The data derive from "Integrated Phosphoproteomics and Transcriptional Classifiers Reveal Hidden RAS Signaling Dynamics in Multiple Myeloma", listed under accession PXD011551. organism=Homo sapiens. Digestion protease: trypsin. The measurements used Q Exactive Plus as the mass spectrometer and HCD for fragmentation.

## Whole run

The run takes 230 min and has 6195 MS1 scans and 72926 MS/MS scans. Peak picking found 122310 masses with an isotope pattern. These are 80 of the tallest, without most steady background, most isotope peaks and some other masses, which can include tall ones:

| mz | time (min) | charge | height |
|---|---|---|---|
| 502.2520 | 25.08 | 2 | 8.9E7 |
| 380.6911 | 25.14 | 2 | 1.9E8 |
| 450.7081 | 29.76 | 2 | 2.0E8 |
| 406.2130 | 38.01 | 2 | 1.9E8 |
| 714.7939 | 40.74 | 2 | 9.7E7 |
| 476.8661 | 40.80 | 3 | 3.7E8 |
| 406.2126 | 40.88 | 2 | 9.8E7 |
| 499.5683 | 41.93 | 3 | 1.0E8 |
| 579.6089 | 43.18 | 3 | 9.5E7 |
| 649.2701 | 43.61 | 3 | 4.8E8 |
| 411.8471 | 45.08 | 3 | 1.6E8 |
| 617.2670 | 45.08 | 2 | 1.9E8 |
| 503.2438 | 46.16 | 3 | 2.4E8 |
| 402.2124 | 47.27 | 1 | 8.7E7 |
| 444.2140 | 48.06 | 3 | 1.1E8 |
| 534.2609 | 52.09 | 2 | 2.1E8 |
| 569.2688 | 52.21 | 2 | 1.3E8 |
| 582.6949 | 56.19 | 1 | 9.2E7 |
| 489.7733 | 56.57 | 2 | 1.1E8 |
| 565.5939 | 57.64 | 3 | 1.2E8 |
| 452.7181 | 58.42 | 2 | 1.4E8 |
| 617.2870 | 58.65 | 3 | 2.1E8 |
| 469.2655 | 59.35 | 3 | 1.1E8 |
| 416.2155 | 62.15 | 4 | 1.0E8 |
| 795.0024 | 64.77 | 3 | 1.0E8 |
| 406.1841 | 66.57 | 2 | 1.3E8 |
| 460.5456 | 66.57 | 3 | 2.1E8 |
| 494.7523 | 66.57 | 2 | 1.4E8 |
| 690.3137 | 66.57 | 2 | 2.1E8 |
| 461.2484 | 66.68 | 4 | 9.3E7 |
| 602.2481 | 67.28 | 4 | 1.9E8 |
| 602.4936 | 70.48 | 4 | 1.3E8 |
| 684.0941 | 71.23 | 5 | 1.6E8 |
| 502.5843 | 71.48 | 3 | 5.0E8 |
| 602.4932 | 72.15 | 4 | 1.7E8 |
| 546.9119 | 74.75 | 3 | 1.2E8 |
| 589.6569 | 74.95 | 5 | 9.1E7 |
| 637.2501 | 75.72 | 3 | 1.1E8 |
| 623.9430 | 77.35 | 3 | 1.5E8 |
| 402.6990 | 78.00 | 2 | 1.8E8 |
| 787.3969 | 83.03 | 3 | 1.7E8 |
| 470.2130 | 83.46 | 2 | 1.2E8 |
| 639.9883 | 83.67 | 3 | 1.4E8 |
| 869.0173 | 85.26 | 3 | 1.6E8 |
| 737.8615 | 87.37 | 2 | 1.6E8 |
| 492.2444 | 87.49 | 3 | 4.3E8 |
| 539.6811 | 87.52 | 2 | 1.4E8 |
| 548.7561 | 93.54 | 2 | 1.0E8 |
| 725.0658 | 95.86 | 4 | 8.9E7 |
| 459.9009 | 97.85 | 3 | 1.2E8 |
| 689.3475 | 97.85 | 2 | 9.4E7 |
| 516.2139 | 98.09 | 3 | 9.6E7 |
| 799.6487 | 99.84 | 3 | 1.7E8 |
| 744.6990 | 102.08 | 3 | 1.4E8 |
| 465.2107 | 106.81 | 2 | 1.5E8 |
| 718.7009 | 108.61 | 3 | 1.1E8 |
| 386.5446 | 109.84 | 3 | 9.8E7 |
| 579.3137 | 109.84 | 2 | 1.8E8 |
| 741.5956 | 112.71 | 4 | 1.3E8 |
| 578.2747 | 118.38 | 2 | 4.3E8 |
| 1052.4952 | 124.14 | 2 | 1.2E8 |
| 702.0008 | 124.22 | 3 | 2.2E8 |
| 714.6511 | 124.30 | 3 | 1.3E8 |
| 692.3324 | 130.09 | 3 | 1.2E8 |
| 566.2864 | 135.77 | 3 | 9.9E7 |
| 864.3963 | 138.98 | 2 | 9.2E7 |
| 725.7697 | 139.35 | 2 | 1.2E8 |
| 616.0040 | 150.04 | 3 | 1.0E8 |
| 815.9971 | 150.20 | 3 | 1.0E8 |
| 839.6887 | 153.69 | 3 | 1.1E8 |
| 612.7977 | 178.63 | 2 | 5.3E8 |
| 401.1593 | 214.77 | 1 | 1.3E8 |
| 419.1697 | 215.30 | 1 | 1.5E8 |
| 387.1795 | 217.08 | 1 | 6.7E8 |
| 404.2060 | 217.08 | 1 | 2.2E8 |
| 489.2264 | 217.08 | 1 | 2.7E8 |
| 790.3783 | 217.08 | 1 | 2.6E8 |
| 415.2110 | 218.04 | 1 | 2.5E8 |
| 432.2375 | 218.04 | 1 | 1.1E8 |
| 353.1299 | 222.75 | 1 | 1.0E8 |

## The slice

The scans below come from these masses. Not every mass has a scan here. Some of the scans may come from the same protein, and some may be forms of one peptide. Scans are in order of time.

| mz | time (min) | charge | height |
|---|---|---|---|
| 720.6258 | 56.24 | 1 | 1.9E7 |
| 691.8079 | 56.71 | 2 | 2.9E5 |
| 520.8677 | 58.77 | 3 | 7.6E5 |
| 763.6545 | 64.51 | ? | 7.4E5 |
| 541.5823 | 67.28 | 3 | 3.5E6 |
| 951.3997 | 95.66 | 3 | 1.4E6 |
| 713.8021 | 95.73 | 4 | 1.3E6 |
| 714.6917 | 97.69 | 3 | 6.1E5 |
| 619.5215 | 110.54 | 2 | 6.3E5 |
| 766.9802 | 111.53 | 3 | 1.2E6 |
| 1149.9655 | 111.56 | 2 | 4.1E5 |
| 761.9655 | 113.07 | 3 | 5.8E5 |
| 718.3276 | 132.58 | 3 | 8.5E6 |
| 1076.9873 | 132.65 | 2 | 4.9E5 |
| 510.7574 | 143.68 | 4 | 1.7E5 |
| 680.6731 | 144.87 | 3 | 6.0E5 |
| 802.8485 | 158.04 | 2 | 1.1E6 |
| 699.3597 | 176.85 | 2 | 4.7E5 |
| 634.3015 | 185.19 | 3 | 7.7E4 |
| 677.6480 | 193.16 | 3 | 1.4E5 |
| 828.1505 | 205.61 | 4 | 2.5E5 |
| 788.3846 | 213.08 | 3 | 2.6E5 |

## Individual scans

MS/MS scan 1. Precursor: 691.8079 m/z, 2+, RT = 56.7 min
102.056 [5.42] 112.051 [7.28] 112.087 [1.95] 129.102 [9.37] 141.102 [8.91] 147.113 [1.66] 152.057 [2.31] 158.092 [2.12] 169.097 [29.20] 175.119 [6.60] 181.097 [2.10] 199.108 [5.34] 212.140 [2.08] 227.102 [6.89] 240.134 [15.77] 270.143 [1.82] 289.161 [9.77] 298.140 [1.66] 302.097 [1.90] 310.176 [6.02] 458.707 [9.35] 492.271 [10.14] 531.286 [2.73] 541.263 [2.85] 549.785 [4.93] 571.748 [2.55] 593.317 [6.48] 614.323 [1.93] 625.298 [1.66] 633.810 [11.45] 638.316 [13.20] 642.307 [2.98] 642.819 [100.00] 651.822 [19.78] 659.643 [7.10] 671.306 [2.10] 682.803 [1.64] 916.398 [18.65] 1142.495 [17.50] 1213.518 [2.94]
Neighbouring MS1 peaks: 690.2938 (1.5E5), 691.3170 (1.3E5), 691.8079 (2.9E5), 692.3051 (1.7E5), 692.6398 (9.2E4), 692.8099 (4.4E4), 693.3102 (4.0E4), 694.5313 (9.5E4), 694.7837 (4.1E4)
Top candidate: GEDVNRT[Phospho]LEGGR [confident]
Protein: Myotrophin (MTPN, P58546)
Assignments:
102.056 [5.42][imm E] 112.051 [7.28][?] 112.087 [1.95][imm R-NH3] 129.102 [9.37][?] 141.102 [8.91][?] 147.113 [1.66][?] 152.057 [2.31][?] 158.092 [2.12][y1-NH3] 169.097 [29.20][?] 175.119 [6.60][y1] 181.097 [2.10][?] 199.108 [5.34][?] 212.140 [2.08][?] 227.102 [6.89][?] 240.134 [15.77][?] 270.143 [1.82][?] 289.161 [9.77][y3] 298.140 [1.66][?] 302.097 [1.90][b3] 310.176 [6.02][?] 458.707 [9.35][?] 492.271 [10.14][y9-H3PO4++] 531.286 [2.73][y5] 541.263 [2.85][y9++] 549.785 [4.93][y10-H3PO4++] 571.748 [2.55][?] 593.317 [6.48][?] 614.323 [1.93][y6-H3PO4] 625.298 [1.66][?] 633.810 [11.45][?] 638.316 [13.20][?] 642.307 [2.98][?] 642.819 [100.00][parent-H3PO4++] 651.822 [19.78][?] 659.643 [7.10][?] 671.306 [2.10][b6] 682.803 [1.64][parent-H2O++] 916.398 [18.65][?] 1142.495 [17.50][?] 1213.518 [2.94][?]

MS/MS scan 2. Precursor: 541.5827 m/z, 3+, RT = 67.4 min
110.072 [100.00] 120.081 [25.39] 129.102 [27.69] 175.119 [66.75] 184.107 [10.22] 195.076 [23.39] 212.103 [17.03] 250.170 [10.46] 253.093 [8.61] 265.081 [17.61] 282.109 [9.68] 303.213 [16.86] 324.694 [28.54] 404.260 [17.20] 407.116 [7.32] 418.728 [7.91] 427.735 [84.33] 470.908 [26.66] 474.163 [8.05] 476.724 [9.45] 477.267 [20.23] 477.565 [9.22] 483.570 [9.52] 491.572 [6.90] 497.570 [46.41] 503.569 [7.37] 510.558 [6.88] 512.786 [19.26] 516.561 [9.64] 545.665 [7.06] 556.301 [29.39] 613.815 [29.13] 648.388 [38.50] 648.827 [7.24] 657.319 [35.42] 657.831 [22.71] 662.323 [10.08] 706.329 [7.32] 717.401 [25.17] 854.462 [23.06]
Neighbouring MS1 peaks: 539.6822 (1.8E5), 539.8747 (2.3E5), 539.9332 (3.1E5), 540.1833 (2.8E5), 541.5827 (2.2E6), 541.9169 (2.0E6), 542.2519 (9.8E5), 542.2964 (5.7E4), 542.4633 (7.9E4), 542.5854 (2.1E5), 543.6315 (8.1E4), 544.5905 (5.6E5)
Top candidate: NPSDSAVHS[Phospho]PFTKR [confident]
Protein: Ubiquitin-associated protein 2-like (UBAP2L, Q14157)
Assignments:
110.072 [100.00][imm H] 120.081 [25.39][imm F] 129.102 [27.69][?] 175.119 [66.75][y1] 184.107 [10.22][a2] 195.076 [23.39][b2-NH3] 212.103 [17.03][b2] 250.170 [10.46][?] 253.093 [8.61][?] 265.081 [17.61][?] 282.109 [9.68][b3-NH3] 303.213 [16.86][y2] 324.694 [28.54][y5++] 404.260 [17.20][y3] 407.116 [7.32][?] 418.728 [7.91][?] 427.735 [84.33][y7-H3PO4++] 470.908 [26.66][?] 474.163 [8.05][?] 476.724 [9.45][y7++] 477.267 [20.23][y8-H3PO4++] 477.565 [9.22][?] 483.570 [9.52][?] 491.572 [6.90][?] 497.570 [46.41][?] 503.569 [7.37][y13+++] 510.558 [6.88][?] 512.786 [19.26][y9-H3PO4++] 516.561 [9.64][?] 545.665 [7.06][?] 556.301 [29.39][y10-H3PO4++] 613.815 [29.13][y11-H3PO4++] 648.388 [38.50][y5] 648.827 [7.24][?] 657.319 [35.42][?] 657.831 [22.71][?] 662.323 [10.08][?] 706.329 [7.32][y12++] 717.401 [25.17][y6-H3PO4] 854.462 [23.06][y7-H3PO4]

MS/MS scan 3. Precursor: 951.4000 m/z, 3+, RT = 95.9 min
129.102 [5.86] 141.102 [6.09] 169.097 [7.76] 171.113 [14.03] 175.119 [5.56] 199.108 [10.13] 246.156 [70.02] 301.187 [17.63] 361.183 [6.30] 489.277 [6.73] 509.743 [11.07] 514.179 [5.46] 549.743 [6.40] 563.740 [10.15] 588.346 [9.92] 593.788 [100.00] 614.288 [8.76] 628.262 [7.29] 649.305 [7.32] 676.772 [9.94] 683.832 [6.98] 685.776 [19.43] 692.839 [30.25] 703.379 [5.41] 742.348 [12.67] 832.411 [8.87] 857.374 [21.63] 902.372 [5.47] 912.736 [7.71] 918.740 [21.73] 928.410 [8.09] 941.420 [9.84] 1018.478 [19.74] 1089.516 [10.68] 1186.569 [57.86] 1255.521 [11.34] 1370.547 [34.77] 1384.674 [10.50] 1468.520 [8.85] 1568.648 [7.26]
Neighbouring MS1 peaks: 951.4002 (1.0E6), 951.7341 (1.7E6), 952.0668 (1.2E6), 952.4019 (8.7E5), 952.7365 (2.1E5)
Top candidate: ARQEEGADAS[Phospho]EEDPTPAGEEDVKDAR [confident]
Protein: Glutamate-rich protein 1 (ERICH1, Q86X53)
Assignments:
129.102 [5.86][?] 141.102 [6.09][int(PA-CO)] 169.097 [7.76][int(PA)] 171.113 [14.03][int(PT-CO)] 175.119 [5.56][y1] 199.108 [10.13][int(PT)] 246.156 [70.02][y2] 301.187 [17.63][?] 361.183 [6.30][y3] 489.277 [6.73][y4] 509.743 [11.07][y9++] 514.179 [5.46][?] 549.743 [6.40][?] 563.740 [10.15][b11-H3PO4++] 588.346 [9.92][y5] 593.788 [100.00][y11++] 614.288 [8.76][b5] 628.262 [7.29][b12-H3PO4++] 649.305 [7.32][?] 676.772 [9.94][?] 683.832 [6.98][y13-H2O++] 685.776 [19.43][b13-H3PO4++] 692.839 [30.25][y13++] 703.379 [5.41][y6] 742.348 [12.67][b7] 832.411 [8.87][y7] 857.374 [21.63][b8] 902.372 [5.47][?] 912.736 [7.71][?] 918.740 [21.73][parent-H3PO4+++] 928.410 [8.09][b9] 941.420 [9.84][?] 1018.478 [19.74][y9] 1089.516 [10.68][y10] 1186.569 [57.86][y11] 1255.521 [11.34][b12-H3PO4] 1370.547 [34.77][b13-H3PO4] 1384.674 [10.50][y13] 1468.520 [8.85][b13] 1568.648 [7.26][b15-H3PO4]

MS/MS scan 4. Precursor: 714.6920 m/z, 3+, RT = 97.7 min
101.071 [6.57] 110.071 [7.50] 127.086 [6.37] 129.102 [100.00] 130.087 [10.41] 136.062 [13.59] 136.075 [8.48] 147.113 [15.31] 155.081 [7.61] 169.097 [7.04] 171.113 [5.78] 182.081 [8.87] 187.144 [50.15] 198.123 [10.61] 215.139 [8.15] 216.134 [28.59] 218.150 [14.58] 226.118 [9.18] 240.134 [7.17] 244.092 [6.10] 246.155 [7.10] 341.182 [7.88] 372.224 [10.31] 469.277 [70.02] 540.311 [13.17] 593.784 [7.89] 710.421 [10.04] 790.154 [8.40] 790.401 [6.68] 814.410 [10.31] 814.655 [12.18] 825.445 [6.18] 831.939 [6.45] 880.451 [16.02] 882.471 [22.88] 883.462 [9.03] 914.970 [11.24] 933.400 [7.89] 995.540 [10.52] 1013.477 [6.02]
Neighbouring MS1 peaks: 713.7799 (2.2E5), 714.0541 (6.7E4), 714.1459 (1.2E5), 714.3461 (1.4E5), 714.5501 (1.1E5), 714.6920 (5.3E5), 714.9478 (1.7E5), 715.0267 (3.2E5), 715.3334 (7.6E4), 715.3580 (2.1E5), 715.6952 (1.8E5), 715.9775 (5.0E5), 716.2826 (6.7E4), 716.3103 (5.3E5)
Top candidate: SKPS[Phospho]PQKDQALGDGIAPPQK [fairly confident]
Protein: Ubiquitin carboxyl-terminal hydrolase 42 (USP42, Q9H9J4)
Assignments:
101.071 [6.57][imm Q] 110.071 [7.50][?] 127.086 [6.37][?] 129.102 [100.00][y1-H2O] 130.087 [10.41][y1-NH3] 136.062 [13.59][?] 136.075 [8.48][?] 147.113 [15.31][y1] 155.081 [7.61][?] 169.097 [7.04][?] 171.113 [5.78][?] 182.081 [8.87][?] 187.144 [50.15][?] 198.123 [10.61][b2-H2O] 215.139 [8.15][?] 216.134 [28.59][b2] 218.150 [14.58][?] 226.118 [9.18][?] 240.134 [7.17][b5-H3PO4++] 244.092 [6.10][?] 246.155 [7.10][?] 341.182 [7.88][?] 372.224 [10.31][y3] 469.277 [70.02][y4] 540.311 [13.17][y5] 593.784 [7.89][?] 710.421 [10.04][y7] 790.154 [8.40][?] 790.401 [6.68][?] 814.410 [10.31][?] 814.655 [12.18][?] 825.445 [6.18][y8] 831.939 [6.45][y16++] 880.451 [16.02][?] 882.471 [22.88][y9] 883.462 [9.03][?] 914.970 [11.24][y18-H3PO4++] 933.400 [7.89][?] 995.540 [10.52][y10] 1013.477 [6.02][?]

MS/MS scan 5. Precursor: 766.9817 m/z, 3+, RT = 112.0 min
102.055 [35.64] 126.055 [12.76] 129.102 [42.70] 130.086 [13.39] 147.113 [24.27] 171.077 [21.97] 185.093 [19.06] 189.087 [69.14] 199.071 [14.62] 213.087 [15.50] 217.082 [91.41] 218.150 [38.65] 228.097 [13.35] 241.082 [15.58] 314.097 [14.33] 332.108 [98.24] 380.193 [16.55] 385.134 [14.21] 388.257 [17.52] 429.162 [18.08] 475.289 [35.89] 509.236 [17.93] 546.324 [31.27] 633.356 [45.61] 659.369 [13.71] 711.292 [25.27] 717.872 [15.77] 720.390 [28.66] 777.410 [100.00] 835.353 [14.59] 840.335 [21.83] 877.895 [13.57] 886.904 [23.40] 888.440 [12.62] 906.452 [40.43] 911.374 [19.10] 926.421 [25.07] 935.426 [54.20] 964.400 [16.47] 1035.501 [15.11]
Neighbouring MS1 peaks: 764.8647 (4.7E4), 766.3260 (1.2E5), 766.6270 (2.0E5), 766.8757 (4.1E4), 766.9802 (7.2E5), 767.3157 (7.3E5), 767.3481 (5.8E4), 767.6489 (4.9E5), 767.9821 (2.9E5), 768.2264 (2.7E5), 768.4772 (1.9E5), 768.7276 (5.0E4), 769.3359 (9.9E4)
Top candidate: SEDPPGQEAGS[Phospho]EEEGSSASGLAK [confident]
Protein: Clustered mitochondria protein homolog (CLUH, O75153)
Assignments:
102.055 [35.64][imm E] 126.055 [12.76][?] 129.102 [42.70][y1-H2O] 130.086 [13.39][y1-NH3] 147.113 [24.27][y1] 171.077 [21.97][?] 185.093 [19.06][int(DP-CO)] 189.087 [69.14][a2] 199.071 [14.62][b2-H2O] 213.087 [15.50][int(DP)] 217.082 [91.41][b2] 218.150 [38.65][y2] 228.097 [13.35][?] 241.082 [15.58][?] 314.097 [14.33][b3-H2O] 332.108 [98.24][b3] 380.193 [16.55][int(PPGQ)] 385.134 [14.21][?] 388.257 [17.52][y4] 429.162 [18.08][b4] 475.289 [35.89][y5] 509.236 [17.93][int(PPGQE)] 546.324 [31.27][y6] 633.356 [45.61][y7] 659.369 [13.71][?] 711.292 [25.27][b7] 717.872 [15.77][?] 720.390 [28.66][y8] 777.410 [100.00][y9] 835.353 [14.59][?] 840.335 [21.83][b8] 877.895 [13.57][?] 886.904 [23.40][y19-H3PO4++] 888.440 [12.62][y10-H2O] 906.452 [40.43][y10] 911.374 [19.10][b9] 926.421 [25.07][?] 935.426 [54.20][y20-H3PO4++] 964.400 [16.47][?] 1035.501 [15.11][y11]

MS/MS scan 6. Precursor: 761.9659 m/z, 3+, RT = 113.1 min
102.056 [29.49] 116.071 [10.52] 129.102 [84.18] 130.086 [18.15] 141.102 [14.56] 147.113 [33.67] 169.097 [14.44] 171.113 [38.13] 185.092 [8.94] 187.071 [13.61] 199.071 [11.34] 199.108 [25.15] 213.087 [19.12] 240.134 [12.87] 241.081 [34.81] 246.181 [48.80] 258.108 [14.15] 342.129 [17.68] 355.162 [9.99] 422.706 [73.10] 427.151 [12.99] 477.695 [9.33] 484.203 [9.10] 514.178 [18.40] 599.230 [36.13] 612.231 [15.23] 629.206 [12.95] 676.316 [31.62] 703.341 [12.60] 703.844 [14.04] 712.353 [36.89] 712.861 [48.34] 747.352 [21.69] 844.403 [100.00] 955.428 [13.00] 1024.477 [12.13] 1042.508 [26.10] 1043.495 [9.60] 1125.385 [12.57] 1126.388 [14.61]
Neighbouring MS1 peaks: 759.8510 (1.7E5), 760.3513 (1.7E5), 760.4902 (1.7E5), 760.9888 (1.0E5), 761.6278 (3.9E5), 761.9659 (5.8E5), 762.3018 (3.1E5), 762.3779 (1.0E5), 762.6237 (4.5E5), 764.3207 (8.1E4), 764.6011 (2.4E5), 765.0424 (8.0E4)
Top candidate: QEEGADAS[Phospho]EEDPTPAGEEDVK as its M+1 isotope [fairly confident]; alternatively QEEGADASEEDPT[Phospho]PAGEEDVK as its M+1 isotope [doubtful]
Protein: Glutamate-rich protein 1 (ERICH1, Q86X53)
Assignments, assuming the first:
102.056 [29.49][imm E] 116.071 [10.52][?] 129.102 [84.18][y1-H2O] 130.086 [18.15][y1-NH3] 141.102 [14.56][int(PA-CO)] 147.113 [33.67][y1] 169.097 [14.44][int(PA)] 171.113 [38.13][int(PT-CO)] 185.092 [8.94][int(DP-CO)] 187.071 [13.61][int(EG)] 199.071 [11.34][?] 199.108 [25.15][int(PT)] 213.087 [19.12][int(DP)] 240.134 [12.87][?] 241.081 [34.81][b2-NH3] 246.181 [48.80][y2] 258.108 [14.15][b2] 342.129 [17.68][int(EDP)] 355.162 [9.99][int(PAGE)] 422.706 [73.10][y8++] 427.151 [12.99][?] 477.695 [9.33][?] 484.203 [9.10][int(PAGEE)] 514.178 [18.40][?] 599.230 [36.13][int(PAGEED)] 612.231 [15.23][b6-H2O] 629.206 [12.95][?] 676.316 [31.62][y6] 703.341 [12.60][?] 703.844 [14.04][?] 712.353 [36.89][?] 712.861 [48.34][?] 747.352 [21.69][y7] 844.403 [100.00][y8] 955.428 [13.00][?] 1024.477 [12.13][?] 1042.508 [26.10][y10] 1043.495 [9.60][?] 1125.385 [12.57][?] 1126.388 [14.61][?]

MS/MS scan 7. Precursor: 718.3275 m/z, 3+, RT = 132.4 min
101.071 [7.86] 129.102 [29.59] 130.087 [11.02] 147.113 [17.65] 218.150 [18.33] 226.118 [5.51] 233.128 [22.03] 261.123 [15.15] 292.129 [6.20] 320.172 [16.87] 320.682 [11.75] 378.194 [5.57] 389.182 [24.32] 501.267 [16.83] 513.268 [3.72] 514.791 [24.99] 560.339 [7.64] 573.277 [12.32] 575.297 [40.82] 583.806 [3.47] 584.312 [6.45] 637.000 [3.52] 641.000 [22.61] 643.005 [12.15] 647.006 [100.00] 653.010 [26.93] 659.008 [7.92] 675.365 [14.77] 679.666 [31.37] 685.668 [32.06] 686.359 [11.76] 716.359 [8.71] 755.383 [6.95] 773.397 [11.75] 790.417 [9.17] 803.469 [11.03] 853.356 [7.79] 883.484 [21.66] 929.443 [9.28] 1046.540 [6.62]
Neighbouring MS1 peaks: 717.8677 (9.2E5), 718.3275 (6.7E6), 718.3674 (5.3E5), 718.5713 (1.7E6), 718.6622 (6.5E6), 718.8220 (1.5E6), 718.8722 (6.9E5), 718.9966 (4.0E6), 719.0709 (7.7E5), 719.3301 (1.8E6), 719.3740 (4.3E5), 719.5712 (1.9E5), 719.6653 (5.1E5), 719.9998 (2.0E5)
Top candidate: RYPSS[Phospho]ISSS[Phospho]PQKDLTQAK [tentative]; alternatively RYPS[Phospho]SISSS[Phospho]PQKDLTQAK [doubtful]; alternatively RYPSS[Phospho]ISS[Phospho]SPQKDLTQAK [doubtful]; alternatively RYPS[Phospho]SISS[Phospho]SPQKDLTQAK [doubtful]
Protein: Ubiquitin-associated protein 2-like (UBAP2L, Q14157)
Assignments, assuming the first:
101.071 [7.86][imm Q] 129.102 [29.59][y1-H2O] 130.087 [11.02][y1-NH3] 147.113 [17.65][y1] 218.150 [18.33][y2] 226.118 [5.51][?] 233.128 [22.03][?] 261.123 [15.15][?] 292.129 [6.20][?] 320.172 [16.87][b2] 320.682 [11.75][?] 378.194 [5.57][?] 389.182 [24.32][?] 501.267 [16.83][?] 513.268 [3.72][?] 514.791 [24.99][y9++] 560.339 [7.64][y5] 573.277 [12.32][b5-H3PO4] 575.297 [40.82][?] 583.806 [3.47][?] 584.312 [6.45][?] 637.000 [3.52][?] 641.000 [22.61][?] 643.005 [12.15][?] 647.006 [100.00][?] 653.010 [26.93][?] 659.008 [7.92][?] 675.365 [14.77][y6] 679.666 [31.37][?] 685.668 [32.06][parent-H3PO4+++] 686.359 [11.76][b6-H3PO4] 716.359 [8.71][?] 755.383 [6.95][?] 773.397 [11.75][b7-H3PO4] 790.417 [9.17][?] 803.469 [11.03][y7] 853.356 [7.79][b7-H2O] 883.484 [21.66][?] 929.443 [9.28][?] 1046.540 [6.62][?]

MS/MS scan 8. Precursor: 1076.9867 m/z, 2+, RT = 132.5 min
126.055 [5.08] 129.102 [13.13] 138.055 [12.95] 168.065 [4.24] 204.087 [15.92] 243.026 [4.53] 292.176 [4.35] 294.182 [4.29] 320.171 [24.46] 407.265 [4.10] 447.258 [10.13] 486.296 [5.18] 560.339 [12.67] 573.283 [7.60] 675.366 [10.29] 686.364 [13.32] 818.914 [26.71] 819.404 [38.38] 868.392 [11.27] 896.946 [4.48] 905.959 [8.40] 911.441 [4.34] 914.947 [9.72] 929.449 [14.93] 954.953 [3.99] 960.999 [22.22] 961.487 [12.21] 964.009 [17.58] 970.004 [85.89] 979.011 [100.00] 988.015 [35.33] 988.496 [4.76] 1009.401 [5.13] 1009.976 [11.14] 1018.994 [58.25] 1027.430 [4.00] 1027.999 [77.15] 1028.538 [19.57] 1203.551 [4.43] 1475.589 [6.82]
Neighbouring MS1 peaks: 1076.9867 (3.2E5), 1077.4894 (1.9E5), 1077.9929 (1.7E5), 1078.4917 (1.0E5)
Top candidate: RYPSS[Phospho]ISSS[Phospho]PQKDLTQAK [doubtful]; alternatively RYPSS[Phospho]ISS[Phospho]SPQKDLTQAK [doubtful]; alternatively RYPS[Phospho]SISSS[Phospho]PQKDLTQAK [doubtful]; alternatively RYPSS[Phospho]IS[Phospho]SSPQKDLTQAK [doubtful]
Protein: Ubiquitin-associated protein 2-like (UBAP2L, Q14157), if the peptide is right
Assignments, assuming the first:
126.055 [5.08][?] 129.102 [13.13][y1-H2O] 138.055 [12.95][?] 168.065 [4.24][?] 204.087 [15.92][?] 243.026 [4.53][?] 292.176 [4.35][a2] 294.182 [4.29][?] 320.171 [24.46][b2] 407.265 [4.10][?] 447.258 [10.13][y4] 486.296 [5.18][?] 560.339 [12.67][y5] 573.283 [7.60][b5-H3PO4] 675.366 [10.29][y6] 686.364 [13.32][b6-H3PO4] 818.914 [26.71][?] 819.404 [38.38][?] 868.392 [11.27][?] 896.946 [4.48][?] 905.959 [8.40][?] 911.441 [4.34][?] 914.947 [9.72][?] 929.449 [14.93][?] 954.953 [3.99][b17-H3PO4++] 960.999 [22.22][?] 961.487 [12.21][?] 964.009 [17.58][?] 970.004 [85.89][?] 979.011 [100.00][?] 988.015 [35.33][?] 988.496 [4.76][?] 1009.401 [5.13][?] 1009.976 [11.14][?] 1018.994 [58.25][?] 1027.430 [4.00][b9-H3PO4] 1027.999 [77.15][parent-H3PO4++] 1028.538 [19.57][?] 1203.551 [4.43][?] 1475.589 [6.82][?]

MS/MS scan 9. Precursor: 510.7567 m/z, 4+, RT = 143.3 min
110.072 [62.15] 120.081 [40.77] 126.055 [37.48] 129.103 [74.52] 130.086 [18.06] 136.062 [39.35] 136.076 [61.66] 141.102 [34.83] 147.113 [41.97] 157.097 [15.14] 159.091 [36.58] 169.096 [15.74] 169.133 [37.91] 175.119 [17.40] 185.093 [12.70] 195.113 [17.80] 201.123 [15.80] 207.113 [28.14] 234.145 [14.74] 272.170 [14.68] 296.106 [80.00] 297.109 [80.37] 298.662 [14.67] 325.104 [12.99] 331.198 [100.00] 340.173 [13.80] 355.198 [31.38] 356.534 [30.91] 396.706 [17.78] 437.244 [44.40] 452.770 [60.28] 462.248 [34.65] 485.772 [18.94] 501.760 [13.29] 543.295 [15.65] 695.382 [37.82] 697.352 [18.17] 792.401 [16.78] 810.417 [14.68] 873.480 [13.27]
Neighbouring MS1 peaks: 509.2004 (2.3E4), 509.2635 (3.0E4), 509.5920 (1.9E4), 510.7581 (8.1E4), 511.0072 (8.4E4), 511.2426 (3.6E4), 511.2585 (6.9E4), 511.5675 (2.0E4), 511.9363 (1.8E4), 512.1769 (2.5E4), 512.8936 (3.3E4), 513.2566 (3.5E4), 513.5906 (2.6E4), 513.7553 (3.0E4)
Top candidate: SPAVATSTAAPPPPSS[Phospho]PLPSK [tentative]; alternatively SPAVATSTAAPPPPS[Phospho]SPLPSK [doubtful]; alternatively SPAVATS[Phospho]TAAPPPPSSPLPSK [doubtful]; alternatively SPAVAT[Phospho]STAAPPPPSSPLPSK [doubtful]
Protein: Ubiquitin-associated protein 2-like (UBAP2L, Q14157), if the peptide is right
Assignments, assuming the first:
110.072 [62.15][?] 120.081 [40.77][?] 126.055 [37.48][?] 129.103 [74.52][y1-H2O] 130.086 [18.06][y1-NH3] 136.062 [39.35][?] 136.076 [61.66][?] 141.102 [34.83][?] 147.113 [41.97][y1] 157.097 [15.14][a2] 159.091 [36.58][?] 169.096 [15.74][?] 169.133 [37.91][?] 175.119 [17.40][?] 185.093 [12.70][b2] 195.113 [17.80][?] 201.123 [15.80][?] 207.113 [28.14][?] 234.145 [14.74][y2] 272.170 [14.68][?] 296.106 [80.00][?] 297.109 [80.37][?] 298.662 [14.67][?] 325.104 [12.99][?] 331.198 [100.00][y3] 340.173 [13.80][?] 355.198 [31.38][b4] 356.534 [30.91][?] 396.706 [17.78][?] 437.244 [44.40][?] 452.770 [60.28][?] 462.248 [34.65][?] 485.772 [18.94][?] 501.760 [13.29][?] 543.295 [15.65][?] 695.382 [37.82][?] 697.352 [18.17][b8-H2O] 792.401 [16.78][?] 810.417 [14.68][?] 873.480 [13.27][?]

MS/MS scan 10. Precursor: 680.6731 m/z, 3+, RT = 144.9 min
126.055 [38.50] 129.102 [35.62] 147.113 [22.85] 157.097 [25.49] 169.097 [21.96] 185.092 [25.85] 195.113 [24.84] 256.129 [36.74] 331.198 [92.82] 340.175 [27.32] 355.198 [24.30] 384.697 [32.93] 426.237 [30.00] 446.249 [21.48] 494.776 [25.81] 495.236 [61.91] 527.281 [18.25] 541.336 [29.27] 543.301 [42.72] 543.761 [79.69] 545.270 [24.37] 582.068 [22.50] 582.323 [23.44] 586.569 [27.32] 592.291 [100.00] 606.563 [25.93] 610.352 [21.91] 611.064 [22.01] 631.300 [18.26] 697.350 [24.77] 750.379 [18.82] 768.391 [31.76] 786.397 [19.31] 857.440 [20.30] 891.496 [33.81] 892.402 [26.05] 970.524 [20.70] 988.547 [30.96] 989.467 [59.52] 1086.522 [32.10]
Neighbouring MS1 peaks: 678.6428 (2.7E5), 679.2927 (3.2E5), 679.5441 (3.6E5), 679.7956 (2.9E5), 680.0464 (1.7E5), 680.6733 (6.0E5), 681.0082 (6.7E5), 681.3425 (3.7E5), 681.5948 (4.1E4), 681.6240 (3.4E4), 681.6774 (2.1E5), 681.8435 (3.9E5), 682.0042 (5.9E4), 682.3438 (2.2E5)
Top candidate: SPAVATSTAAPPPPSS[Phospho]PLPSK [fairly confident]; alternatively SPAVATSTAAPPPPS[Phospho]SPLPSK [doubtful]
Protein: Ubiquitin-associated protein 2-like (UBAP2L, Q14157)
Assignments, assuming the first:
126.055 [38.50][?] 129.102 [35.62][y1-H2O] 147.113 [22.85][y1] 157.097 [25.49][a2] 169.097 [21.96][int(PA)] 185.092 [25.85][b2] 195.113 [24.84][int(PP)] 256.129 [36.74][b3] 331.198 [92.82][y3] 340.175 [27.32][?] 355.198 [24.30][b4] 384.697 [32.93][?] 426.237 [30.00][b5] 446.249 [21.48][y9-H3PO4++] 494.776 [25.81][y10-H3PO4++] 495.236 [61.91][y9++] 527.281 [18.25][b6] 541.336 [29.27][y5] 543.301 [42.72][y11-H3PO4++] 543.761 [79.69][y10++] 545.270 [24.37][?] 582.068 [22.50][?] 582.323 [23.44][?] 586.569 [27.32][?] 592.291 [100.00][y11++] 606.563 [25.93][?] 610.352 [21.91][y6-H3PO4] 611.064 [22.01][?] 631.300 [18.26][?] 697.350 [24.77][b8-H2O] 750.379 [18.82][?] 768.391 [31.76][b9-H2O] 786.397 [19.31][b9] 857.440 [20.30][b10] 891.496 [33.81][y9-H3PO4] 892.402 [26.05][?] 970.524 [20.70][?] 988.547 [30.96][y10-H3PO4] 989.467 [59.52][y9] 1086.522 [32.10][y10]

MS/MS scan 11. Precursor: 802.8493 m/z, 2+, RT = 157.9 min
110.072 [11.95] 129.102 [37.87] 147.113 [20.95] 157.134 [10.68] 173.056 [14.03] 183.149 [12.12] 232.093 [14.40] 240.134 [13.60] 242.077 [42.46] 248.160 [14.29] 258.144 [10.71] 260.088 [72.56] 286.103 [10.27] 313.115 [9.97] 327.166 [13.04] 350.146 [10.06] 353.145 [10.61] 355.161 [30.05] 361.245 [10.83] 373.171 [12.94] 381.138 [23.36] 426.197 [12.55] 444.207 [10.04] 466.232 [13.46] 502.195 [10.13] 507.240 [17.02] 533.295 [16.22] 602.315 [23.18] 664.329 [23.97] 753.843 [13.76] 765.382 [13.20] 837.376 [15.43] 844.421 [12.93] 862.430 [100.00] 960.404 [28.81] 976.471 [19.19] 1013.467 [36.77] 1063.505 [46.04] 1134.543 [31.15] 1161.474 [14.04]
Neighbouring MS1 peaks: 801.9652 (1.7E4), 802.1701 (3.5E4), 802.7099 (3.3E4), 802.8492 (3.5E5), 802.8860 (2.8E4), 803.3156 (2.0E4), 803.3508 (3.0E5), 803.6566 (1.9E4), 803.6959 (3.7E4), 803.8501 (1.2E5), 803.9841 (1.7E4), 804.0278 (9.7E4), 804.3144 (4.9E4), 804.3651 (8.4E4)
Top candidate: DGSLASNPYS[Phospho]GDLTK [confident]
Protein: Ubiquitin-associated protein 2-like (UBAP2L, Q14157)
Assignments:
110.072 [11.95][?] 129.102 [37.87][y1-H2O] 147.113 [20.95][y1] 157.134 [10.68][?] 173.056 [14.03][b2] 183.149 [12.12][?] 232.093 [14.40][a3] 240.134 [13.60][int(GSL-H2O)] 242.077 [42.46][b3-H2O] 248.160 [14.29][y2] 258.144 [10.71][int(GSL)] 260.088 [72.56][b3] 286.103 [10.27][?] 313.115 [9.97][?] 327.166 [13.04][?] 350.146 [10.06][?] 353.145 [10.61][?] 355.161 [30.05][b4-H2O] 361.245 [10.83][y3] 373.171 [12.94][b4] 381.138 [23.36][?] 426.197 [12.55][b5-H2O] 444.207 [10.04][b5] 466.232 [13.46][?] 502.195 [10.13][?] 507.240 [17.02][?] 533.295 [16.22][y5] 602.315 [23.18][y6-H3PO4] 664.329 [23.97][?] 753.843 [13.76][?] 765.382 [13.20][y7-H3PO4] 837.376 [15.43][?] 844.421 [12.93][?] 862.430 [100.00][y8-H3PO4] 960.404 [28.81][y8] 976.471 [19.19][y9-H3PO4] 1013.467 [36.77][?] 1063.505 [46.04][y10-H3PO4] 1134.543 [31.15][y11-H3PO4] 1161.474 [14.04][y10]

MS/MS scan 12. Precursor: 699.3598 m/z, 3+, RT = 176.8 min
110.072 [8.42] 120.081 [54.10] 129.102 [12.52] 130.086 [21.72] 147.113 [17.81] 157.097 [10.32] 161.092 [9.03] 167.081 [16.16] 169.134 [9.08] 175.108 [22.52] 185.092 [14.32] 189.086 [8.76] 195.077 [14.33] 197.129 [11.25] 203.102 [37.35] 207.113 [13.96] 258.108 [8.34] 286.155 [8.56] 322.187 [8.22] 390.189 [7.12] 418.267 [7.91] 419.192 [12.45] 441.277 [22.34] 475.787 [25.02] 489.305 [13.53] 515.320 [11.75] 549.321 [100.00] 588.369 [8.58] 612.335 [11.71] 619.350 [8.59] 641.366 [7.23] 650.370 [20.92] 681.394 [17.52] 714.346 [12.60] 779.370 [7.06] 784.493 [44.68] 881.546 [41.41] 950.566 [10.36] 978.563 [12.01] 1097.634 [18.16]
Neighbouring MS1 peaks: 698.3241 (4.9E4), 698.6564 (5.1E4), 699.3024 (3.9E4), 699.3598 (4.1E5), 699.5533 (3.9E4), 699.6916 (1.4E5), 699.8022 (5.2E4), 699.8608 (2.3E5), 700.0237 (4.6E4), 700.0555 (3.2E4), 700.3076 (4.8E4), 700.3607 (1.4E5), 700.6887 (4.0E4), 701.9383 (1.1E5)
Top candidate: TSSLAPVVGTTTTTPS[Phospho]PSAIK [fairly confident]
Protein: Proline-rich protein PRCC (PRCC, Q92733)
Assignments:
110.072 [8.42][?] 120.081 [54.10][?] 129.102 [12.52][y1-H2O] 130.086 [21.72][y1-NH3] 147.113 [17.81][y1] 157.097 [10.32][?] 161.092 [9.03][a2] 167.081 [16.16][?] 169.134 [9.08][?] 175.108 [22.52][?] 185.092 [14.32][?] 189.086 [8.76][b2] 195.077 [14.33][?] 197.129 [11.25][?] 203.102 [37.35][?] 207.113 [13.96][?] 258.108 [8.34][b3-H2O] 286.155 [8.56][?] 322.187 [8.22][?] 390.189 [7.12][y7++] 418.267 [7.91][y4] 419.192 [12.45][?] 441.277 [22.34][?] 475.787 [25.02][?] 489.305 [13.53][?] 515.320 [11.75][y5] 549.321 [100.00][?] 588.369 [8.58][?] 612.335 [11.71][?] 619.350 [8.59][?] 641.366 [7.23][?] 650.370 [20.92][?] 681.394 [17.52][y7-H3PO4] 714.346 [12.60][?] 779.370 [7.06][y7] 784.493 [44.68][?] 881.546 [41.41][?] 950.566 [10.36][?] 978.563 [12.01][?] 1097.634 [18.16][?]

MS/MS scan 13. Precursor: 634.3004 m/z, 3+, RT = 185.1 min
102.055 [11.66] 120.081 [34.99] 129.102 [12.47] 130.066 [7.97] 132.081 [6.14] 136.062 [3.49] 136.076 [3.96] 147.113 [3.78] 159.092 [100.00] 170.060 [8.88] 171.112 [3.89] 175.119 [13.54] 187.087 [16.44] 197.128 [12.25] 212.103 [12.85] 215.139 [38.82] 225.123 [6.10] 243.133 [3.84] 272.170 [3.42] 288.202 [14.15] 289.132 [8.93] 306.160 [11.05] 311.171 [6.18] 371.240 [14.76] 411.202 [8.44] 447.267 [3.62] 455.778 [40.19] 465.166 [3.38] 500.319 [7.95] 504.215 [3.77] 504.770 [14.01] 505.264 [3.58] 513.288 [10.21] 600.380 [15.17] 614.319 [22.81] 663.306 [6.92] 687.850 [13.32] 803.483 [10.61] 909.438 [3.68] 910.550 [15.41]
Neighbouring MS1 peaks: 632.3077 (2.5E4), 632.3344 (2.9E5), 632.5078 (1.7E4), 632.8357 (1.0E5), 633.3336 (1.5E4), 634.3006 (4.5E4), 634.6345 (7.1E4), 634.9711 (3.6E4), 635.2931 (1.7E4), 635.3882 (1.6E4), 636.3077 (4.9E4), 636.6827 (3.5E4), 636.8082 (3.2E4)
Top candidate: ELWFSDDPNVTKT[Phospho]LR [fairly confident]; alternatively ELWFSDDPNVT[Phospho]KTLR [doubtful]
Protein: Apoptosis-inducing factor 1, mitochondrial (AIFM1, O95831)
Assignments, assuming the first:
102.055 [11.66][a1] 120.081 [34.99][imm F] 129.102 [12.47][?] 130.066 [7.97][?] 132.081 [6.14][?] 136.062 [3.49][?] 136.076 [3.96][?] 147.113 [3.78][?] 159.092 [100.00][imm W] 170.060 [8.88][?] 171.112 [3.89][?] 175.119 [13.54][y1] 187.087 [16.44][?] 197.128 [12.25][?] 212.103 [12.85][int(PN)] 215.139 [38.82][a2] 225.123 [6.10][b2-H2O] 243.133 [3.84][b2] 272.170 [3.42][?] 288.202 [14.15][y2] 289.132 [8.93][?] 306.160 [11.05][?] 311.171 [6.18][int(PNV)] 371.240 [14.76][y3-H3PO4] 411.202 [8.44][b3-H2O] 447.267 [3.62][?] 455.778 [40.19][y8-H3PO4++] 465.166 [3.38][?] 500.319 [7.95][?] 504.215 [3.77][?] 504.770 [14.01][y8++] 505.264 [3.58][?] 513.288 [10.21][y9-H3PO4++] 600.380 [15.17][y5-H3PO4] 614.319 [22.81][y11-H3PO4++] 663.306 [6.92][b5] 687.850 [13.32][y12-H3PO4++] 803.483 [10.61][?] 909.438 [3.68][?] 910.550 [15.41][y8-H3PO4]

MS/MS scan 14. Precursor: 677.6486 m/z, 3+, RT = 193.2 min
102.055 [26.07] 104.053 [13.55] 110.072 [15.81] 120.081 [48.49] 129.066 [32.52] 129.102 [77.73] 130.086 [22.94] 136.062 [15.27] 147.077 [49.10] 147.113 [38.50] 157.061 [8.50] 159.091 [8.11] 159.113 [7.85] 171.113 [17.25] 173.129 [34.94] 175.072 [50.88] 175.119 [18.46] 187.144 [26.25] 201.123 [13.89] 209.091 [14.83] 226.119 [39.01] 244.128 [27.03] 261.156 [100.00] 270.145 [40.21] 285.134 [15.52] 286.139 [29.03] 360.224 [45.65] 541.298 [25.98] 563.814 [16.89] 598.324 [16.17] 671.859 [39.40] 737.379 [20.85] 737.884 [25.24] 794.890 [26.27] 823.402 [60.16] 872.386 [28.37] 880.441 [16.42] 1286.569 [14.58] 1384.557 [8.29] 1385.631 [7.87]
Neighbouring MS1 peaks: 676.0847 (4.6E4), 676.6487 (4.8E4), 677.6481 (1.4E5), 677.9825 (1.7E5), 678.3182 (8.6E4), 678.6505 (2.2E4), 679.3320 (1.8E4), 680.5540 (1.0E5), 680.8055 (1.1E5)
Top candidate: SSLGDMFS[Phospho]PIRDDAVVNK [confident]
Protein: Protein NEDD1 (NEDD1, Q8NHV4)
Assignments:
102.055 [26.07][?] 104.053 [13.55][imm M] 110.072 [15.81][?] 120.081 [48.49][imm F] 129.066 [32.52][?] 129.102 [77.73][y1-H2O] 130.086 [22.94][y1-NH3] 136.062 [15.27][?] 147.077 [49.10][a2] 147.113 [38.50][y1] 157.061 [8.50][b2-H2O] 159.091 [8.11][?] 159.113 [7.85][?] 171.113 [17.25][int(LG)] 173.129 [34.94][int(SL-CO)] 175.072 [50.88][b2] 175.119 [18.46][?] 187.144 [26.25][?] 201.123 [13.89][int(SL)] 209.091 [14.83][?] 226.119 [39.01][?] 244.128 [27.03][y2-NH3] 261.156 [100.00][y2] 270.145 [40.21][b3-H2O] 285.134 [15.52][?] 286.139 [29.03][int(LGD)] 360.224 [45.65][y3] 541.298 [25.98][?] 563.814 [16.89][y10++] 598.324 [16.17][y11-H3PO4++] 671.859 [39.40][y12-H3PO4++] 737.379 [20.85][y13-H3PO4++] 737.884 [25.24][y13-H3PO4++ M+1] 794.890 [26.27][y14-H3PO4++] 823.402 [60.16][y15-H3PO4++] 872.386 [28.37][y15++] 880.441 [16.42][?] 1286.569 [14.58][?] 1384.557 [8.29][?] 1385.631 [7.87][?]

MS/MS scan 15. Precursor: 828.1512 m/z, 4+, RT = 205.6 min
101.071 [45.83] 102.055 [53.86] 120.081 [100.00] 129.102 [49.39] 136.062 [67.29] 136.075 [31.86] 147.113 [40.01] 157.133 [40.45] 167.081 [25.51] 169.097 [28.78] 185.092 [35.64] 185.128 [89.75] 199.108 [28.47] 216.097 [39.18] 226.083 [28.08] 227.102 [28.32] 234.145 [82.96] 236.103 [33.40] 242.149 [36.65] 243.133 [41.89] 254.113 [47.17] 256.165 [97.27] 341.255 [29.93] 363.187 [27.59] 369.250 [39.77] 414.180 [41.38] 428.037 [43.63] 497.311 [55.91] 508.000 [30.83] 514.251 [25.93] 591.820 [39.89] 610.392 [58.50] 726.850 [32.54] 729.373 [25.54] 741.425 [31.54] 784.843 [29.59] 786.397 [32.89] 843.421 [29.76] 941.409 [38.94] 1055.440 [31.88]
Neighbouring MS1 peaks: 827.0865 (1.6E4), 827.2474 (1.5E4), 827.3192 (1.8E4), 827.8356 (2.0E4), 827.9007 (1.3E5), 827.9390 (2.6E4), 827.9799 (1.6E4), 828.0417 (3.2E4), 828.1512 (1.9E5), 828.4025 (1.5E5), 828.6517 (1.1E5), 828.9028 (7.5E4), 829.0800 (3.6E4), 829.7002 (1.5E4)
Top candidate: LAALQLMQQNASQLETPSSLENGGPSS[Phospho]LESK as its M+1 isotope [tentative]; alternatively LAALQLMQQNASQLETPSSLENGGPS[Phospho]SLESK as its M+1 isotope [tentative]
Protein: Clustered mitochondria protein homolog (CLUH, O75153)
Assignments, assuming the first:
101.071 [45.83][imm Q] 102.055 [53.86][imm E] 120.081 [100.00][?] 129.102 [49.39][y1-H2O] 136.062 [67.29][?] 136.075 [31.86][?] 147.113 [40.01][y1] 157.133 [40.45][a2] 167.081 [25.51][int(PS-H2O)] 169.097 [28.78][?] 185.092 [35.64][int(PS)] 185.128 [89.75][b2] 199.108 [28.47][int(TP)] 216.097 [39.18][int(SQ)] 226.083 [28.08][?] 227.102 [28.32][?] 234.145 [82.96][y2] 236.103 [33.40][?] 242.149 [36.65][int(LQ)] 243.133 [41.89][int(LE)] 254.113 [47.17][?] 256.165 [97.27][b3] 341.255 [29.93][a4] 363.187 [27.59][y3] 369.250 [39.77][b4] 414.180 [41.38][y7++] 428.037 [43.63][?] 497.311 [55.91][b5] 508.000 [30.83][?] 514.251 [25.93][int(PSSLE)] 591.820 [39.89][?] 610.392 [58.50][b6] 726.850 [32.54][?] 729.373 [25.54][y7-H3PO4] 741.425 [31.54][b7] 784.843 [29.59][y15++] 786.397 [32.89][y8-H3PO4] 843.421 [29.76][y9-H3PO4] 941.409 [38.94][?] 1055.440 [31.88][y10]

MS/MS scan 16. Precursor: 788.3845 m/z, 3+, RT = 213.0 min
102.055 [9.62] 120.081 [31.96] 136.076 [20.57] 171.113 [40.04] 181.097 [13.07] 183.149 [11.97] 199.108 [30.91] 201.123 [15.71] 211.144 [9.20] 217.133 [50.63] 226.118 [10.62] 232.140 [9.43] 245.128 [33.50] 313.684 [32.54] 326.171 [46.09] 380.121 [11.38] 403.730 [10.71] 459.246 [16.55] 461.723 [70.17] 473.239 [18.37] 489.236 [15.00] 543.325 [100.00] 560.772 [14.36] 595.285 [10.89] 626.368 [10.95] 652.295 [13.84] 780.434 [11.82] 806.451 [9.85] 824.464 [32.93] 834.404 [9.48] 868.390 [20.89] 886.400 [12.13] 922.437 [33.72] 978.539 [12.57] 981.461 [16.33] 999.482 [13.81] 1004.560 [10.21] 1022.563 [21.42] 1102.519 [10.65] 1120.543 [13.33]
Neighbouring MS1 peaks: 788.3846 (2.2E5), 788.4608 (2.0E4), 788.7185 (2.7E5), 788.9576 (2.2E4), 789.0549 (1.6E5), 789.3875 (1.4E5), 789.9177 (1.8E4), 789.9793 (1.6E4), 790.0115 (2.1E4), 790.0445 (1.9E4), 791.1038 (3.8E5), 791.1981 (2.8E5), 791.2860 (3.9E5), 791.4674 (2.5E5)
Top candidate: FPLDYYSIPFPTPTT[Phospho]PLTGR [fairly confident]
Protein: Ubiquitin-associated protein 2-like (UBAP2L, Q14157)
Assignments:
102.055 [9.62][?] 120.081 [31.96][imm F] 136.076 [20.57][imm Y] 171.113 [40.04][int(PT-CO)] 181.097 [13.07][int(PT-H2O)] 183.149 [11.97][int(PL-CO)] 199.108 [30.91][int(PT)] 201.123 [15.71][int(SI)] 211.144 [9.20][int(PL)] 217.133 [50.63][a2] 226.118 [10.62][?] 232.140 [9.43][y2] 245.128 [33.50][b2] 313.684 [32.54][y6-H3PO4++] 326.171 [46.09][int(PLD)] 380.121 [11.38][int(PTT[Phospho])] 403.730 [10.71][?] 459.246 [16.55][?] 461.723 [70.17][y8++] 473.239 [18.37][b4] 489.236 [15.00][int(PLDY)] 543.325 [100.00][y5] 560.772 [14.36][y10++] 595.285 [10.89][?] 626.368 [10.95][y6-H3PO4] 652.295 [13.84][int(PLDYY)] 780.434 [11.82][?] 806.451 [9.85][?] 824.464 [32.93][y8-H3PO4] 834.404 [9.48][?] 868.390 [20.89][b7-H2O] 886.400 [12.13][b7] 922.437 [33.72][y8] 978.539 [12.57][?] 981.461 [16.33][?] 999.482 [13.81][b8] 1004.560 [10.21][?] 1022.563 [21.42][y10-H3PO4] 1102.519 [10.65][y10-H2O] 1120.543 [13.33][y10]

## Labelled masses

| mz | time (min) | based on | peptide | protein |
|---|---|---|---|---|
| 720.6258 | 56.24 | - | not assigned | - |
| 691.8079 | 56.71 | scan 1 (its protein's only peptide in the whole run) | GEDVNRT[Phospho]LEGGR | MTPN (rests on one peptide) |
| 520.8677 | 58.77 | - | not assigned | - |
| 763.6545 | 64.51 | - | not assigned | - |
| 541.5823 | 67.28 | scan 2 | NPSDSAVHS[Phospho]PFTKR | UBAP2L |
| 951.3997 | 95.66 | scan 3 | ARQEEGADAS[Phospho]EEDPTPAGEEDVKDAR | ERICH1 |
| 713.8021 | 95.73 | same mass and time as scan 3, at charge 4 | ARQEEGADAS[Phospho]EEDPTPAGEEDVKDAR | ERICH1 |
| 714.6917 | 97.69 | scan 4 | SKPS[Phospho]PQKDQALGDGIAPPQK | USP42 |
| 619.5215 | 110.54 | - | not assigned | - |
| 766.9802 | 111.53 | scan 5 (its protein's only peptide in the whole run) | SEDPPGQEAGS[Phospho]EEEGSSASGLAK | CLUH (rests on one peptide) |
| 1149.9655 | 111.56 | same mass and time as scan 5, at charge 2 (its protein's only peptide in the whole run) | SEDPPGQEAGS[Phospho]EEEGSSASGLAK | CLUH (rests on one peptide) |
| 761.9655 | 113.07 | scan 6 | QEEGADAS[Phospho]EEDPTPAGEEDVK as its M+1 isotope (site uncertain) | ERICH1 |
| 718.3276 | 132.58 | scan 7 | RYPSS[Phospho]ISSS[Phospho]PQKDLTQAK (site uncertain) | UBAP2L |
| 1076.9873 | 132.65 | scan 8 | RYPSS[Phospho]ISSS[Phospho]PQKDLTQAK (only a guess) | UBAP2L, if the peptide is right |
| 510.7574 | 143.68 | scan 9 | SPAVATSTAAPPPPSS[Phospho]PLPSK (only a guess) | UBAP2L, if the peptide is right |
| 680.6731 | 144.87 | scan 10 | SPAVATSTAAPPPPSS[Phospho]PLPSK (site uncertain) | UBAP2L |
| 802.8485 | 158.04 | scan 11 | DGSLASNPYS[Phospho]GDLTK | UBAP2L |
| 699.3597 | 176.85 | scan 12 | TSSLAPVVGTTTTTPS[Phospho]PSAIK | PRCC |
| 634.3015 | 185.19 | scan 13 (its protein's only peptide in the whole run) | ELWFSDDPNVTKT[Phospho]LR (site uncertain) | AIFM1 (rests on one peptide) |
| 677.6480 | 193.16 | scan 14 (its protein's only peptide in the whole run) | SSLGDMFS[Phospho]PIRDDAVVNK | NEDD1 (rests on one peptide) |
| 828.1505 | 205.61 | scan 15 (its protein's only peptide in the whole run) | LAALQLMQQNASQLETPSSLENGGPSS[Phospho]LESK as its M+1 isotope (site uncertain) | CLUH (rests on one peptide) |
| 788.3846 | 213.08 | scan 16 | FPLDYYSIPFPTPTT[Phospho]PLTGR | UBAP2L |

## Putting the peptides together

- Scans 2, 7, 10, 11 and 16: 5 peptides of Ubiquitin-associated protein 2-like (UBAP2L, Q14157). These scans cover residues 408-421, 439-459, 601-618 and 830-864 of its 1087 residues. Scans 8 and 9 may belong here too.
- Scans 3 and 6: 2 peptides of Glutamate-rich protein 1 (ERICH1, Q86X53). These scans cover residues 245-270 of its 443 residues.
- Scans 5 and 15: 2 peptides of Clustered mitochondria protein homolog (CLUH, O75153). These scans cover residues 623-676 of its 1309 residues.